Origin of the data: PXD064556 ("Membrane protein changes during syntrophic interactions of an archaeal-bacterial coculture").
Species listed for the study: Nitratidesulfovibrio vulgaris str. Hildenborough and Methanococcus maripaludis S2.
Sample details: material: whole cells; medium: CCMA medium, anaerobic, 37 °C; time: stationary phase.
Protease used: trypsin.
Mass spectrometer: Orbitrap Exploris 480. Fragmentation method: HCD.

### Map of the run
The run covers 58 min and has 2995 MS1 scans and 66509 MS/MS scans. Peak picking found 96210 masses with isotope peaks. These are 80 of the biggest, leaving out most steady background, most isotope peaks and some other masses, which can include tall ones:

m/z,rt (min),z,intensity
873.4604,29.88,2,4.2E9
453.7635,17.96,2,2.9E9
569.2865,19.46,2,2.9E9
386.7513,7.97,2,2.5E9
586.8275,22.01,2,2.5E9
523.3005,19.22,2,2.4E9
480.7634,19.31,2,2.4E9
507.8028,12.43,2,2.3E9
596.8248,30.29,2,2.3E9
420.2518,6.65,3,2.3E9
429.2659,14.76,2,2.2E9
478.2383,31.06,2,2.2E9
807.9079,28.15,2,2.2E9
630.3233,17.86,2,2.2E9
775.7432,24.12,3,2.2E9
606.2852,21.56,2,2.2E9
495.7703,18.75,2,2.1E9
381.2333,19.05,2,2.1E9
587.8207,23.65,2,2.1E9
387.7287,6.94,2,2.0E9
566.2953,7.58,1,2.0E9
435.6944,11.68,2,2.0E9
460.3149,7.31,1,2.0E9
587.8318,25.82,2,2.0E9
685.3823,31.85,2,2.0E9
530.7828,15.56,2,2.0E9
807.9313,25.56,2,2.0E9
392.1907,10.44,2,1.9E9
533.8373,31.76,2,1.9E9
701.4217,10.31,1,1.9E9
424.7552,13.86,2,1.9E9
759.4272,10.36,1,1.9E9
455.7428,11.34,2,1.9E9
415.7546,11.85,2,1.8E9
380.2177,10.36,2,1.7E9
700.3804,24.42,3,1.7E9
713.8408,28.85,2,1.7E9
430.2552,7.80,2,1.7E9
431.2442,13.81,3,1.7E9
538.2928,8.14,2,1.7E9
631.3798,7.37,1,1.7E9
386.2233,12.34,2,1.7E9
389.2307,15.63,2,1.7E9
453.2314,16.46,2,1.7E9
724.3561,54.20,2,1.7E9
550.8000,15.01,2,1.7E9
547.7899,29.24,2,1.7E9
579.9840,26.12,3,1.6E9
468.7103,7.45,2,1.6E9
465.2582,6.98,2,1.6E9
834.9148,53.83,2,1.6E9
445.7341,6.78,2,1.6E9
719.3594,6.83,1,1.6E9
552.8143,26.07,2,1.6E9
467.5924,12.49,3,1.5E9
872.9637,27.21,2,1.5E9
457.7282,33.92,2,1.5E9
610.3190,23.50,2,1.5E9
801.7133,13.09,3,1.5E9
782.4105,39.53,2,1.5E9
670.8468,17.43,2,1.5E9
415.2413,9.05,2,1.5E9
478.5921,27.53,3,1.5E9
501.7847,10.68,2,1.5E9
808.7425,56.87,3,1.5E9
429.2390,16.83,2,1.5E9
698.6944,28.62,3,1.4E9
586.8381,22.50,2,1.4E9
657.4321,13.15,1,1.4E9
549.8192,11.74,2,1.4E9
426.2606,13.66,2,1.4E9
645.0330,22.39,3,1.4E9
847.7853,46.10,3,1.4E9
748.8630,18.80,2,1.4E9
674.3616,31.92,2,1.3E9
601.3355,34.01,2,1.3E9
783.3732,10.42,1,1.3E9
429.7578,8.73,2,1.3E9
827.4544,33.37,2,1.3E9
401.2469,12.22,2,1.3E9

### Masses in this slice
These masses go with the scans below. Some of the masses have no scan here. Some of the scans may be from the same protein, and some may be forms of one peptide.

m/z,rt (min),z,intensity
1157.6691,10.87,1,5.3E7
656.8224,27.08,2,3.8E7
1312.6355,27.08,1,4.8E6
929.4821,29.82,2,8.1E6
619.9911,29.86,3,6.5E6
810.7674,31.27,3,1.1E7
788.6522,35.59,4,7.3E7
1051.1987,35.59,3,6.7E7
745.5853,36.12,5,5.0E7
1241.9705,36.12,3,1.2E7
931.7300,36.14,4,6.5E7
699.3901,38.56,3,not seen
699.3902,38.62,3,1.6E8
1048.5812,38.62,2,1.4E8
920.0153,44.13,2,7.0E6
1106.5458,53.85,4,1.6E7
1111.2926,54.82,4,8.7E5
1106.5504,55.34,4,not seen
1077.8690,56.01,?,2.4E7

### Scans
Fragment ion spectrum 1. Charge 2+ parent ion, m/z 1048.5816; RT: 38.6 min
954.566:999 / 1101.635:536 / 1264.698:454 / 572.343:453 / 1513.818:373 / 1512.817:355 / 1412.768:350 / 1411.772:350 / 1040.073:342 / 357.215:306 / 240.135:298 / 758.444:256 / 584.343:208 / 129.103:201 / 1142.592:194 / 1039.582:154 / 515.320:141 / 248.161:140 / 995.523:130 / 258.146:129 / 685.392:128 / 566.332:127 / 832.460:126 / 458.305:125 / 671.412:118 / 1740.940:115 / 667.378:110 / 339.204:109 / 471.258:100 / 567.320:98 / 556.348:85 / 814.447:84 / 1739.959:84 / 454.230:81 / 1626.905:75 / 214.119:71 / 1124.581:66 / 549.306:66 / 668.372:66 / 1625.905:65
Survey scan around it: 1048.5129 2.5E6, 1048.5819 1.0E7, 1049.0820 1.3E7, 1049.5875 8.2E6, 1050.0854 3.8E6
Top hit: EKVNLTFYFPVSVGGPITK (prob. 0.99)
Fragment annotation:
* 954.566 = y10
* 1101.635 = y11
* 1264.698 = y12
* 572.343 = y6
* 1513.818 = y14 isotope
* 1512.817 = y14
* 1412.768 = y13 isotope
* 1411.772 = y13
* 1040.073 = p-NH3++
* 357.215 = b3
* 240.135 = b2-H2O
* 758.444 = y8
* 584.343 = b5
* 129.103 = y1-H2O
* 1142.592 = b9
* 1039.582 = p-H2O++
* 515.320 = y5
* 248.161 = y2
* 995.523 = b8
* 258.146 = b2
* 685.392 = b6
* 566.332 = b5-H2O
* 832.460 = b7
* 671.412 = y7
* 667.378 = b6-H2O
* 339.204 = b3-H2O
* 471.258 = b4
* 567.320 = b5-NH3
* 556.348 = a5
* 814.447 = b7-H2O
* 1739.959 = y16
* 454.230 = b4-NH3
* 1626.905 = y15 isotope
* 214.119 = internal-VN
* 1124.581 = b9-H2O
* 1625.905 = y15

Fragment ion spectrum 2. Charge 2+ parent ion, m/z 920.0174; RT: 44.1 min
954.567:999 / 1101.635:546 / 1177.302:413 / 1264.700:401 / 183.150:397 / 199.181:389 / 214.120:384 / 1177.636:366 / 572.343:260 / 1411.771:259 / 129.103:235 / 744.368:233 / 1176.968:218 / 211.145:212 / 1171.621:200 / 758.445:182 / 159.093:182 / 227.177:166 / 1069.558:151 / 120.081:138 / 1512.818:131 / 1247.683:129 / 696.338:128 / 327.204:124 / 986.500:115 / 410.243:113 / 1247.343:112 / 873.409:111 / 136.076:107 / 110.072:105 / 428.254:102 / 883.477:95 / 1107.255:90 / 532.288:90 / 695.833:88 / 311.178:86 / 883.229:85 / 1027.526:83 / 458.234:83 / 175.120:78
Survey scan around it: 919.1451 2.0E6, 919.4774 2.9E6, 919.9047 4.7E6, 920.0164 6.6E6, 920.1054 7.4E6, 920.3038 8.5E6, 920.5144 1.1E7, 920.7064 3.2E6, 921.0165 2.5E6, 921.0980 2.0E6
Against scan 1, the neutral mass is about 257.13 Da lighter. Shared peaks include scan 1's y6, y8, y10, y11, y12, y13 and y14. Shifted by that mass: scan 1's b6 to 428.254 (b4 here).
Top hit: VNLTFYFPVSVGGPITK (prob. 0.99)
Fragment annotation:
* 954.567 = y10
* 1101.635 = y11
* 1264.700 = y12
* 183.150 = internal-PI-CO
* 214.120 = b2
* 572.343 = y6
* 1411.771 = y13
* 129.103 = y1-H2O
* 211.145 = internal-PI
* 758.445 = y8
* 120.081 = immonium F
* 1512.818 = y14
* 1247.683 = y12-NH3
* 327.204 = b3
* 410.243 = b4-H2O
* 136.076 = immonium Y
* 428.254 = b4

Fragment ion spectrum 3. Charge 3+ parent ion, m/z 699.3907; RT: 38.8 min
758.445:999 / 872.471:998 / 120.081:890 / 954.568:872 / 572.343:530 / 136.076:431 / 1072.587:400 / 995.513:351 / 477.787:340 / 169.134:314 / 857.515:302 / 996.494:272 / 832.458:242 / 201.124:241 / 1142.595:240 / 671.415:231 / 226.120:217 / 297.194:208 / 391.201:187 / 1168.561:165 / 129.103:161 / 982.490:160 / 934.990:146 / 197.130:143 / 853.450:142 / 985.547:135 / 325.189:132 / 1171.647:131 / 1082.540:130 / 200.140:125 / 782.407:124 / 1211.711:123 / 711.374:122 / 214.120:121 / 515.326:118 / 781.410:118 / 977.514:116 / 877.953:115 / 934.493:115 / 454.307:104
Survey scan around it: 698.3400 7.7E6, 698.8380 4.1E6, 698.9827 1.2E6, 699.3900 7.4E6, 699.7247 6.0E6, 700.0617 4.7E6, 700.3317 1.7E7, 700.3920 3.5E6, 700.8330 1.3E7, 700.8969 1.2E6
Same neutral mass as scan 1, at another charge and at about the same time. The peaks in common include scan 1's b7, b9, y5, y6, y7, y8 and y10.
Top hit: EKVNLTFYFPVSVGGPITK (prob. 0.90)
Fragment annotation:
* 758.445 = y8
* 120.081 = immonium F
* 954.568 = y10
* 572.343 = y6
* 136.076 = immonium Y
* 477.787 = y10++
* 169.134 = internal-PV-CO
* 857.515 = y9
* 832.458 = b7
* 1142.595 = b9
* 671.415 = y7
* 129.103 = y1-H2O
* 197.130 = internal-PV
* 325.189 = internal-GGPI
* 214.120 = internal-VN
* 515.326 = y5
* 977.514 = b8-H2O

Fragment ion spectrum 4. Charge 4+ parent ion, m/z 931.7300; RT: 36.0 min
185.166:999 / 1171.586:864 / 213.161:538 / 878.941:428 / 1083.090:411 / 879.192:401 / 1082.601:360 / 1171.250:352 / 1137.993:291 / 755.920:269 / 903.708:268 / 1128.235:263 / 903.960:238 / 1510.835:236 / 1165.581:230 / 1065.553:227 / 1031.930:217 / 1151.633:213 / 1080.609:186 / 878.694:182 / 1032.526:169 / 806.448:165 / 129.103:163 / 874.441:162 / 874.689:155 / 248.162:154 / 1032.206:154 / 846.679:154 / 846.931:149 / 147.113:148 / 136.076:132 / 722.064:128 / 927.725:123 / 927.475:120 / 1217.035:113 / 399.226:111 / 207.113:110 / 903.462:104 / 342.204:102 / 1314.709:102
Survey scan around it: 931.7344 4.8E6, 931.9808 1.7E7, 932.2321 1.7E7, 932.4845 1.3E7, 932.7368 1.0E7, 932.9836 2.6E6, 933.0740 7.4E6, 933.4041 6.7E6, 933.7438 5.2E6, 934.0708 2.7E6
Top hit: IVEGMTEQFMKEHPDINITPVYAGIYRETLTK (prob. 0.90)
Fragment annotation:
* 185.166 = a2
* 1171.586 = y30+++ isotope
* 213.161 = b2
* 878.941 = y30++++ isotope
* 879.192 = y30++++ 2nd isotope
* 1082.601 = y19++
* 1171.250 = y30+++
* 755.920 = y13++
* 903.708 = y31++++ isotope
* 1128.235 = y29+++
* 903.960 = y31++++ 2nd isotope
* 1510.835 = y13
* 1065.553 = y27+++
* 1080.609 = y9
* 878.694 = y30++++
* 806.448 = y14++
* 129.103 = y1-H2O
* 248.162 = y2
* 147.113 = y1
* 136.076 = immonium Y
* 722.064 = y19+++
* 927.725 = p-NH3++++ isotope
* 927.475 = p-NH3++++
* 399.226 = b4
* 903.462 = y31++++
* 342.204 = b3
* 1314.709 = y11

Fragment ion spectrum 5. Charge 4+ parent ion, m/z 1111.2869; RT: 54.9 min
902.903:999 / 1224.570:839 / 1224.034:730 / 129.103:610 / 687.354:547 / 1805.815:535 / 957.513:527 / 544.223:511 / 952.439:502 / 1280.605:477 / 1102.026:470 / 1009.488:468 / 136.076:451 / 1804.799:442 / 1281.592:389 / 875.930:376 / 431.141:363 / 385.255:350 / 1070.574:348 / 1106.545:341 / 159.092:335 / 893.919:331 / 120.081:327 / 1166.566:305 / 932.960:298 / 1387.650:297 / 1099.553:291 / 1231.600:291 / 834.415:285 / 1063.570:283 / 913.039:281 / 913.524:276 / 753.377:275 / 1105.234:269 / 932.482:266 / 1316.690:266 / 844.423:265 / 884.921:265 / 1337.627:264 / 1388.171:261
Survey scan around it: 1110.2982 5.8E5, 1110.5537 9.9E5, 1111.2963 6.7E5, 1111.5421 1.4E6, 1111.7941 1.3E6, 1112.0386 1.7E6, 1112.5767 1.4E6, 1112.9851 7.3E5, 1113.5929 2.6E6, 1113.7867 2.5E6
Top hit: GGEPPHVAVLLSTDM(+15.99)YTLIDEDAIVPYDSIMKPEEMAFTK picked at isotope +3 (prob. 0.40); GGEPPHVAVLLSTDMYTLIDEDAIVPYDSIM(+15.99)KPEEMAFTK picked at isotope +3 (prob. 0.15)
Same sequence; the site is what is uncertain.
Fragment annotation for the first candidate:
* 129.103 = y1-H2O
* 687.354 = b14++
* 957.513 = b10
* 952.439 = y8
* 136.076 = immonium Y
* 1281.592 = b35+++
* 431.141 = internal-DEDA
* 893.919 = y15++
* 120.081 = immonium F
* 844.423 = b9
* 884.921 = y15-H2O++

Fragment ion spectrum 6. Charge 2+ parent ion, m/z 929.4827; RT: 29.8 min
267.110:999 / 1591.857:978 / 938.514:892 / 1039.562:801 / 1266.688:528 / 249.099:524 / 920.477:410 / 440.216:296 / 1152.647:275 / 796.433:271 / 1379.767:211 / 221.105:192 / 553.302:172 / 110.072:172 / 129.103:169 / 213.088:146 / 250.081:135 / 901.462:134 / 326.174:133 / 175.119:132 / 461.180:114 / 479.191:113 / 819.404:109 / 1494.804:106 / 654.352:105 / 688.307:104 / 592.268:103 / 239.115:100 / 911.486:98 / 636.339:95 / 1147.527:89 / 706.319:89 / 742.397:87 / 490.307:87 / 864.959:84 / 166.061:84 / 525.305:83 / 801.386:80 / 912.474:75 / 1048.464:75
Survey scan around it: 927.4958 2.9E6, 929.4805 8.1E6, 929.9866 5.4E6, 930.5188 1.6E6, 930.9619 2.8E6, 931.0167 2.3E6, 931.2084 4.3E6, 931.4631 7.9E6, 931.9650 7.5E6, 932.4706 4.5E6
Top hit: EHPDINITPVYAGIYR (prob. 0.99)
Fragment annotation:
* 267.110 = b2
* 1591.857 = y14
* 938.514 = y8
* 1039.562 = y9
* 1266.688 = y11
* 249.099 = b2-H2O
* 920.477 = p-H2O++
* 440.216 = internal-PDIN
* 1152.647 = y10
* 796.433 = y14++
* 1379.767 = y12
* 553.302 = internal-PDINI
* 110.072 = immonium H
* 213.088 = internal-PD
* 326.174 = internal-PDI
* 175.119 = y1
* 461.180 = b4-H2O
* 479.191 = b4
* 819.404 = b7
* 1494.804 = y13
* 654.352 = internal-PDINIT
* 688.307 = b6-H2O
* 239.115 = a2
* 706.319 = b6
* 742.397 = y6
* 864.959 = y15++
* 801.386 = b7-H2O

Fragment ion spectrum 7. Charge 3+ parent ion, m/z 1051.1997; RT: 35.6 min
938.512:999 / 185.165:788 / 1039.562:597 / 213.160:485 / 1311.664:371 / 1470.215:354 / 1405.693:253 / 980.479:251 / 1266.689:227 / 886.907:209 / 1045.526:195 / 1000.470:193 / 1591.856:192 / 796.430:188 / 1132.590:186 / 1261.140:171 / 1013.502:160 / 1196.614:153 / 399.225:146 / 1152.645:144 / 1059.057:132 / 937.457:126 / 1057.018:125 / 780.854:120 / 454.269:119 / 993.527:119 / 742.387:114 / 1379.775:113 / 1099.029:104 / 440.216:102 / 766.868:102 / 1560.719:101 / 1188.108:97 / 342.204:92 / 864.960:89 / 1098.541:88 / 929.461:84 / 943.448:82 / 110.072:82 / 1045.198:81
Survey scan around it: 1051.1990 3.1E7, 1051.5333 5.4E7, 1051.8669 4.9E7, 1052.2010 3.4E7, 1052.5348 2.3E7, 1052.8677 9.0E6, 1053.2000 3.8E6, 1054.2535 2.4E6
Against scan 4, the neutral mass is about 572.31 Da lighter. The peaks in common include that scan's b2, b3 and b4. Shifted by that mass, divided by the ion's charge: that scan's y11 to 742.387 (y6 here), y13 to 938.512 (y8 here), y19++ to 796.430 (y14++ here), y29+++ to 937.457 (y24+++ here), y30+++ to 980.479 (y25+++ here).
Top hit: IVEGMTEQFMKEHPDINITPVYAGIYR (prob. 0.99)
Fragment annotation:
* 938.512 = y8
* 185.165 = a2
* 1039.562 = y9
* 213.160 = b2
* 1311.664 = y22++
* 1470.215 = y25++
* 1405.693 = y24++
* 980.479 = y25+++
* 1266.689 = y11
* 886.907 = b15++
* 1045.526 = p-NH3+++
* 1000.470 = b17++
* 1591.856 = y14
* 796.430 = y14++
* 1132.590 = y19++
* 1261.140 = y21++
* 1013.502 = y26+++
* 1196.614 = y20++
* 399.225 = b4
* 1152.645 = y10
* 1059.057 = y18++
* 937.457 = y24+++
* 1057.018 = b18++
* 993.527 = y17++
* 742.387 = y6
* 1379.775 = y12
* 1099.029 = b19-NH3++
* 440.216 = internal-PDIN
* 1560.719 = b13
* 1188.108 = y20-NH3++
* 342.204 = b3
* 864.960 = y15++
* 1098.541 = b19-H2O++
* 943.448 = b16++
* 110.072 = immonium H
* 1045.198 = p-H2O+++

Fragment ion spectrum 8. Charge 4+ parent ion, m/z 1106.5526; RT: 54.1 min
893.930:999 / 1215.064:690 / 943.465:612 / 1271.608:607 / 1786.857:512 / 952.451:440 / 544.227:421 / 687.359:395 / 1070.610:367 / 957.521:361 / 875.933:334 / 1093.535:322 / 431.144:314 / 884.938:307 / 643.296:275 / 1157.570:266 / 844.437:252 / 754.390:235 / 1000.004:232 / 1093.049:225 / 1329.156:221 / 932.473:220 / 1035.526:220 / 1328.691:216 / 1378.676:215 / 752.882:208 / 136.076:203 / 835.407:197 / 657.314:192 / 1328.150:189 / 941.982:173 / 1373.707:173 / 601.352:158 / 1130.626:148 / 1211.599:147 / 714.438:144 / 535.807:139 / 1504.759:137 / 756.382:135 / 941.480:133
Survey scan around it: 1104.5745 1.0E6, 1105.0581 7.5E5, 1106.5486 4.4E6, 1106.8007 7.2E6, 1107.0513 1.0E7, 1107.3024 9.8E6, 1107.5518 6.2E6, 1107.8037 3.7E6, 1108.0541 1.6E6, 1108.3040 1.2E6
Top hit: GGEPPHVAVLLSTDMYTLIDEDAIVPYDSIMKPEEMAFTK (prob. 0.90)
Fragment annotation:
* 893.930 = y15++
* 1215.064 = y21++
* 943.465 = y16++
* 1271.608 = y22++
* 1786.857 = y15
* 952.451 = y8
* 687.359 = b14++
* 1070.610 = b11
* 957.521 = b10
* 875.933 = b17-H2O++
* 431.144 = internal-DEDA
* 884.938 = b17++
* 1157.570 = y20++
* 844.437 = b9
* 1000.004 = y17++
* 1093.049 = y19++
* 932.473 = b18-H2O++
* 1035.526 = y18++
* 1378.676 = y24++
* 752.882 = b15++
* 136.076 = immonium Y
* 1328.150 = y23++
* 941.982 = b18++ isotope
* 1373.707 = b14
* 601.352 = internal-PPHVAV
* 1211.599 = y10
* 535.807 = b11++
* 1504.759 = b15
* 941.480 = b18++

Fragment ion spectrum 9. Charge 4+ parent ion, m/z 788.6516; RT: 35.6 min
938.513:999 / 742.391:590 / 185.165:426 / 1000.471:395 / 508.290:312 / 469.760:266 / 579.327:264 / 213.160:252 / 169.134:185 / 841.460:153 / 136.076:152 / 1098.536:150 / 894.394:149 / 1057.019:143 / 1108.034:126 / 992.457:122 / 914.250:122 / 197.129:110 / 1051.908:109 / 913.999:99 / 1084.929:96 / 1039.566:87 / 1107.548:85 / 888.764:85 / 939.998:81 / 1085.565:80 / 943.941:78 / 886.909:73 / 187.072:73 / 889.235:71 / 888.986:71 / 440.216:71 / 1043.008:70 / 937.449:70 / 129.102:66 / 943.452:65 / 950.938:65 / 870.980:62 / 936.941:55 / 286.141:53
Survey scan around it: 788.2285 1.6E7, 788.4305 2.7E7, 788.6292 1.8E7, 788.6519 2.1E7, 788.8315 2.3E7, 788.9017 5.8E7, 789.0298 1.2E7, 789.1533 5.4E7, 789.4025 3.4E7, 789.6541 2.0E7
Same neutral mass as scan 7, in a different charge state and at about the same time. Shared peaks include scan 7's b2, b15++, b16++, b17++, b18++, y6, y8 and y9.
Top hit: IVEGMTEQFMKEHPDINITPVYAGIYR (prob. 0.90)
Fragment annotation:
* 938.513 = y8
* 742.391 = y6
* 185.165 = a2
* 1000.471 = b17++
* 508.290 = y4
* 469.760 = y8++
* 579.327 = y5
* 213.160 = b2
* 169.134 = internal-PV-CO
* 841.460 = y7
* 136.076 = immonium Y
* 1098.536 = b19-H2O++
* 1057.019 = b18++
* 197.129 = internal-PV
* 1039.566 = y9
* 886.909 = b15++
* 187.072 = internal-EG
* 440.216 = internal-PDIN
* 943.452 = b16++
* 286.141 = internal-VEG

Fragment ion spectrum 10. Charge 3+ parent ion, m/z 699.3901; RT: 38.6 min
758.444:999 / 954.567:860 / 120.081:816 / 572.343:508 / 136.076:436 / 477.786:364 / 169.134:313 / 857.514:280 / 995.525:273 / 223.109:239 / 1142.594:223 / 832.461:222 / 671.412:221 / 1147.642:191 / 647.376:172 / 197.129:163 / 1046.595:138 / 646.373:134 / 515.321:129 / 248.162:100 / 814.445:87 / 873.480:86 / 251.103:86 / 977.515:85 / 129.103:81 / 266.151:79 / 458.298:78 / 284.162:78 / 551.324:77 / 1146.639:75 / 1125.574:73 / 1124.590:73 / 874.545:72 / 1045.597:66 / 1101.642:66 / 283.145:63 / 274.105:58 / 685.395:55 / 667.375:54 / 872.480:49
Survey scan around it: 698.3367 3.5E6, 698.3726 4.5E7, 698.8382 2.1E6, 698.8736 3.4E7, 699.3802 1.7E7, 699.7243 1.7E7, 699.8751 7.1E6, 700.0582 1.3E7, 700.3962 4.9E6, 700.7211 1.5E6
Same neutral mass as scan 1, in a different charge state and at about the same time. Shared peaks include that scan's b9, y2, y5, y6, y7, y8, y10 and y11.
Top hit: EKVNLTFYFPVSVGGPITK (prob. 0.99)
Fragment annotation:
* 758.444 = y8
* 954.567 = y10
* 120.081 = immonium F
* 572.343 = y6
* 136.076 = immonium Y
* 477.786 = y10++
* 169.134 = internal-PV-CO
* 857.514 = y9
* 995.525 = b8
* 1142.594 = b9
* 832.461 = b7
* 671.412 = y7
* 197.129 = internal-PV
* 515.321 = y5
* 248.162 = y2
* 814.445 = b7-H2O
* 977.515 = b8-H2O
* 129.103 = y1-H2O
* 458.298 = y4
* 284.162 = b5-NH3++
* 551.324 = y11++
* 1125.574 = b9-NH3
* 1124.590 = b9-H2O
* 1101.642 = y11
* 685.395 = b6
* 667.375 = b6-H2O

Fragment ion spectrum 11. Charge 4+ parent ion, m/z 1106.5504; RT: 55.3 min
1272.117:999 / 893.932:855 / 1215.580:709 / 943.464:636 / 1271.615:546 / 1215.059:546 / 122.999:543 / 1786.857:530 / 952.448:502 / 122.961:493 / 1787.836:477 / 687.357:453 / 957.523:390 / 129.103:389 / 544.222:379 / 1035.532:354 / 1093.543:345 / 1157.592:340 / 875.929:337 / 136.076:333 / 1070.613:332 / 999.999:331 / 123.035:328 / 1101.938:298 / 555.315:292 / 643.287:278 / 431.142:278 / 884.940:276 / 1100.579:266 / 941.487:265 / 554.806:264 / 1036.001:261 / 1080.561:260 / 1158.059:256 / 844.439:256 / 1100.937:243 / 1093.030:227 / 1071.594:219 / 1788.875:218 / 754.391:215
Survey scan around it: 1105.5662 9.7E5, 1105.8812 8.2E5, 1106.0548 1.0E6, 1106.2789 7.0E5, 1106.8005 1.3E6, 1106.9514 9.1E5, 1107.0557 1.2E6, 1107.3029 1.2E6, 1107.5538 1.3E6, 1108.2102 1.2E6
The same precursor as scan 8. The peaks in common include scan 8's y15, y15++, y16++, y17++, y18++, y19++, y21++ and y22++.
Top hit: GGEPPHVAVLLSTDMYTLIDEDAIVPYDSIMKPEEMAFTK (prob. 0.90)
Fragment annotation:
* 1272.117 = y22++ isotope
* 893.932 = y15++
* 943.464 = y16++
* 1271.615 = y22++
* 1215.059 = y21++
* 1786.857 = y15
* 952.448 = y8
* 687.357 = b14++
* 957.523 = b10
* 129.103 = y1-H2O
* 1035.532 = y18++
* 875.929 = b17-H2O++
* 136.076 = immonium Y
* 1070.613 = b11
* 999.999 = y17++
* 431.142 = internal-DEDA
* 884.940 = b17++
* 941.487 = b18++
* 1080.561 = y9
* 844.439 = b9
* 1093.030 = y19++

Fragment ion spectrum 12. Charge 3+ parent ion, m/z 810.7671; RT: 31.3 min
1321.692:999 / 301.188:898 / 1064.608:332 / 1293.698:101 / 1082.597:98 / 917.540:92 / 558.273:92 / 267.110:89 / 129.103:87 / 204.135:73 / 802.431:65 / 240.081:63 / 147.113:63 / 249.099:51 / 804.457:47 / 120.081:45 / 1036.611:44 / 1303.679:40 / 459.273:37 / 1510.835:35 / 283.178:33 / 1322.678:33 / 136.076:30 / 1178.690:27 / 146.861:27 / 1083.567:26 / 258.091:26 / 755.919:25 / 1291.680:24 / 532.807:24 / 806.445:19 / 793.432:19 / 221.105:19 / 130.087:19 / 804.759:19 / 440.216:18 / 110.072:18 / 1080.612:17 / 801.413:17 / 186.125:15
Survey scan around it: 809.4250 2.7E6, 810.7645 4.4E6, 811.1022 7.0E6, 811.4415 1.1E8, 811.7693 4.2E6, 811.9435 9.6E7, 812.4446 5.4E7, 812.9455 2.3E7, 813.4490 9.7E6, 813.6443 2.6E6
Relative to scan 6, the neutral mass is about 572.33 Da heavier. The peaks in common include scan 6's b2. Shifted by that mass, divided by the ion's charge: that scan's y8 to 1510.835 (y13 here), y14++ to 1082.597 (y19++ here).
Top hit: EHPDINITPVYAGIYRETLTK (prob. 0.90)
Fragment annotation:
* 1082.597 = y19++
* 267.110 = b2
* 129.103 = y1-H2O
* 147.113 = y1
* 249.099 = b2-H2O
* 1510.835 = y13
* 136.076 = immonium Y
* 755.919 = y13++
* 806.445 = y14++
* 130.087 = y1-NH3
* 804.759 = p-H2O+++
* 110.072 = immonium H
* 1080.612 = y9

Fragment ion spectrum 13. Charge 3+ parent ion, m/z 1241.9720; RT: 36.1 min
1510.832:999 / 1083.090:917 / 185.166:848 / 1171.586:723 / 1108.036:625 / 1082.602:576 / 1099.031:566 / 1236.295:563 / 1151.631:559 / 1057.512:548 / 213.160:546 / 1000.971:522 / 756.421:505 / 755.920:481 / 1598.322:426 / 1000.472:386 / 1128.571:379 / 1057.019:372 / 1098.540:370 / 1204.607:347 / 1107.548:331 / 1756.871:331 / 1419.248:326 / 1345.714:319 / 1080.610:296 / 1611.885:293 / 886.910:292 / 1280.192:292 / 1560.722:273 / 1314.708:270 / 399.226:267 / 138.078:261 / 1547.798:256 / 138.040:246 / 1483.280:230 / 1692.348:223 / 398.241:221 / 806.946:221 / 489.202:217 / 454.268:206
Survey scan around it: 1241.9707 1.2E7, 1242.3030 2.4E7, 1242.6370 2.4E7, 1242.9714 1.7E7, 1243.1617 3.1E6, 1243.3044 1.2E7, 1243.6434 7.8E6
The same neutral mass as scan 4, at another charge and at about the same time. Shared peaks include scan 4's b2, b4, y9, y11, y13, y13++ and y19++.
Top hit: IVEGMTEQFMKEHPDINITPVYAGIYRETLTK (prob. 0.90)
Fragment annotation:
* 1510.832 = y13
* 185.166 = a2
* 1082.602 = y19++
* 1099.031 = b19-NH3++
* 1236.295 = p-NH3+++
* 1151.631 = y10
* 1057.512 = b18++ isotope
* 213.160 = b2
* 1000.971 = b17++ isotope
* 756.421 = y13++ isotope
* 755.920 = y13++
* 1000.472 = b17++
* 1057.019 = b18++
* 1098.540 = b19-H2O++
* 1107.548 = b19++
* 1080.610 = y9
* 1611.885 = y14
* 886.910 = b15++
* 1560.722 = b13
* 1314.708 = y11
* 399.226 = b4

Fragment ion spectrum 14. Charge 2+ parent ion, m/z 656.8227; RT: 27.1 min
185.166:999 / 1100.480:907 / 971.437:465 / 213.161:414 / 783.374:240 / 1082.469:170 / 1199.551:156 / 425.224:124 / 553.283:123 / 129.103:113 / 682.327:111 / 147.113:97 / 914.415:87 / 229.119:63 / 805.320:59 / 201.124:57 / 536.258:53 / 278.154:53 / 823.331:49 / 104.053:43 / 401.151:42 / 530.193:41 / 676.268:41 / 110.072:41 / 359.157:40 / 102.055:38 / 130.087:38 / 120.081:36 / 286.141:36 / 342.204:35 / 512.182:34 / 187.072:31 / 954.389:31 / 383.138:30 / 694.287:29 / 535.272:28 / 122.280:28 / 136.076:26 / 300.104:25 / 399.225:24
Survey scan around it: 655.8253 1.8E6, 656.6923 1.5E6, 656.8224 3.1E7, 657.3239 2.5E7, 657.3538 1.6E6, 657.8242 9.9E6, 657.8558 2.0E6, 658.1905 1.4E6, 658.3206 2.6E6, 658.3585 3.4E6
Against scan 7, this peptide measures about 1838.95 Da lighter. The peaks in common include that scan's b2, b3 and b4.
Top hit: IVEGMTEQFMK (prob. 0.99)
Fragment annotation:
* 185.166 = a2
* 1100.480 = y9
* 971.437 = y8
* 213.161 = b2
* 783.374 = y6
* 1082.469 = y9-H2O
* 1199.551 = y10
* 425.224 = y3
* 553.283 = y4
* 129.103 = y1-H2O
* 682.327 = y5
* 147.113 = y1
* 914.415 = y7
* 229.119 = internal-VE
* 201.124 = internal-VE-CO
* 536.258 = y4-NH3
* 278.154 = y2
* 104.053 = immonium M
* 359.157 = internal-TEQ
* 102.055 = immonium E
* 130.087 = y1-NH3
* 120.081 = immonium F
* 286.141 = internal-VEG
* 342.204 = b3
* 187.072 = internal-EG
* 535.272 = y4-H2O
* 399.225 = b4

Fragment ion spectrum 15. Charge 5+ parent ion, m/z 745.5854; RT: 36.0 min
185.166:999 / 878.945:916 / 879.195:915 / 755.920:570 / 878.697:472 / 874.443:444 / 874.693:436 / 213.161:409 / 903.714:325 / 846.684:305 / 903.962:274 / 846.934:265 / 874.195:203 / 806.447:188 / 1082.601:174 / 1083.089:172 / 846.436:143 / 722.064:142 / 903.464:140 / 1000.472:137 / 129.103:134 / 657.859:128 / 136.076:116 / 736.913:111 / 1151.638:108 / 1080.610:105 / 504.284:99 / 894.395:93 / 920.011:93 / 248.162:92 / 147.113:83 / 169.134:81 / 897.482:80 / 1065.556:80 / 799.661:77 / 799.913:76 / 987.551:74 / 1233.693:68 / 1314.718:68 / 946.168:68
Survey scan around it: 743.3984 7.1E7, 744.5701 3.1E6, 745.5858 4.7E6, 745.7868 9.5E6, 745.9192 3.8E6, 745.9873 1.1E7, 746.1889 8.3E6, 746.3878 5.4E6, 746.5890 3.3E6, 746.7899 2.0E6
The same neutral mass as scan 4, at another charge and at about the same time. Recurring here: that scan's y2, y9, y11, y13++, y14++, y19++, y19+++ and y27+++.
Top hit: IVEGMTEQFMKEHPDINITPVYAGIYRETLTK (prob. 0.90)
Fragment annotation:
* 185.166 = a2
* 755.920 = y13++
* 213.161 = b2
* 806.447 = y14++
* 1082.601 = y19++
* 722.064 = y19+++
* 1000.472 = b17++
* 129.103 = y1-H2O
* 657.859 = y11++
* 136.076 = immonium Y
* 1151.638 = y10
* 1080.610 = y9
* 504.284 = y13+++
* 920.011 = y16++
* 248.162 = y2
* 147.113 = y1
* 1065.556 = y27+++
* 1314.718 = y11
* 946.168 = y24+++

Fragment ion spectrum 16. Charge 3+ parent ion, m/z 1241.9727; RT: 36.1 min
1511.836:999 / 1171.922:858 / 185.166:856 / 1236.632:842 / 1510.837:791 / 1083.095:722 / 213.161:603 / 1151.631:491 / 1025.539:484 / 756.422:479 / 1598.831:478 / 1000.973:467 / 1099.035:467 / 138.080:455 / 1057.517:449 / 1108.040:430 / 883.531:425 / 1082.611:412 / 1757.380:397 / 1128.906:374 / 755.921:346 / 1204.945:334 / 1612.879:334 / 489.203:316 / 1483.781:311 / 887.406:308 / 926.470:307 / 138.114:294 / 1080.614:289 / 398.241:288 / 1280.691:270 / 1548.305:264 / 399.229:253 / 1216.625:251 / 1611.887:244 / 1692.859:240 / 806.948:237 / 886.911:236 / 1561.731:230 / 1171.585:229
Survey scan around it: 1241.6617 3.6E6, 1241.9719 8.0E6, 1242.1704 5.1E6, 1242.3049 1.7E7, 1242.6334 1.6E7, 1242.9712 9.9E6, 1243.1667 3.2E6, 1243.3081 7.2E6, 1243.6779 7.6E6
The same precursor as scan 13 and at about the same time. The peaks in common include scan 13's b2, b4, b15++, y9, y13, y13++ and y14.
Top hit: IVEGMTEQFMKEHPDINITPVYAGIYRETLTK (prob. 0.60)
Fragment annotation:
* 1511.836 = y13 isotope
* 185.166 = a2
* 1510.837 = y13
* 213.161 = b2
* 756.422 = y13++ isotope
* 1099.035 = b19-NH3++
* 755.921 = y13++
* 1612.879 = y14 isotope
* 887.406 = b15++ isotope
* 1080.614 = y9
* 399.229 = b4
* 1611.887 = y14
* 886.911 = b15++

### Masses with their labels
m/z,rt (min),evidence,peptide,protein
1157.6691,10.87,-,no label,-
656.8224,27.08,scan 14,IVEGMTEQFMK,"ABC transporter, periplasmic substrate-binding protein (Q725I7)"
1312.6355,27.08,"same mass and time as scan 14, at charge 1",IVEGMTEQFMK,"ABC transporter, periplasmic substrate-binding protein (Q725I7)"
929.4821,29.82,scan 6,EHPDINITPVYAGIYR,"ABC transporter, periplasmic substrate-binding protein (Q725I7)"
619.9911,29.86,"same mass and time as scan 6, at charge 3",EHPDINITPVYAGIYR,"ABC transporter, periplasmic substrate-binding protein (Q725I7)"
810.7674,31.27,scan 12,EHPDINITPVYAGIYRETLTK,"ABC transporter, periplasmic substrate-binding protein (Q725I7)"
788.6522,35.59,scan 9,IVEGMTEQFMKEHPDINITPVYAGIYR,"ABC transporter, periplasmic substrate-binding protein (Q725I7)"
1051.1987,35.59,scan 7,IVEGMTEQFMKEHPDINITPVYAGIYR,"ABC transporter, periplasmic substrate-binding protein (Q725I7)"
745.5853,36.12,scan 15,IVEGMTEQFMKEHPDINITPVYAGIYRETLTK,"ABC transporter, periplasmic substrate-binding protein (Q725I7)"
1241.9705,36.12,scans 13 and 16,IVEGMTEQFMKEHPDINITPVYAGIYRETLTK,"ABC transporter, periplasmic substrate-binding protein (Q725I7)"
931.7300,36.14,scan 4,IVEGMTEQFMKEHPDINITPVYAGIYRETLTK,"ABC transporter, periplasmic substrate-binding protein (Q725I7)"
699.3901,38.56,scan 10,EKVNLTFYFPVSVGGPITK,"ABC transporter, periplasmic substrate-binding protein (Q725I7)"
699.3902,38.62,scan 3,EKVNLTFYFPVSVGGPITK,"ABC transporter, periplasmic substrate-binding protein (Q725I7)"
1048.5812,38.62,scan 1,EKVNLTFYFPVSVGGPITK,"ABC transporter, periplasmic substrate-binding protein (Q725I7)"
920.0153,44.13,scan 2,VNLTFYFPVSVGGPITK,"ABC transporter, periplasmic substrate-binding protein (Q725I7)"
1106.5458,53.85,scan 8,GGEPPHVAVLLSTDMYTLIDEDAIVPYDSIMKPEEMAFTK,"ABC transporter, periplasmic substrate-binding protein (Q725I7)"
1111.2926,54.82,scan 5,GGEPPHVAVLLSTDM(+15.99)YTLIDEDAIVPYDSIMKPEEMAFTK picked at isotope +3 (only a guess),"ABC transporter, periplasmic substrate-binding protein (Q725I7), if the peptide is right"
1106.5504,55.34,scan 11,GGEPPHVAVLLSTDMYTLIDEDAIVPYDSIMKPEEMAFTK,"ABC transporter, periplasmic substrate-binding protein (Q725I7)"
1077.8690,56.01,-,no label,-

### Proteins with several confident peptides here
- Scans 1, 2, 3, 4, 6, 7, 8, 9, 10, 11, 12, 13, 14 and 15: 8 peptides of ABC transporter, periplasmic substrate-binding protein (DVU_3162, Q725I7, Nitratidesulfovibrio vulgaris). These scans cover residues 28-78 and 85-124 of its 431 residues. Scans 5 and 16 may belong here too.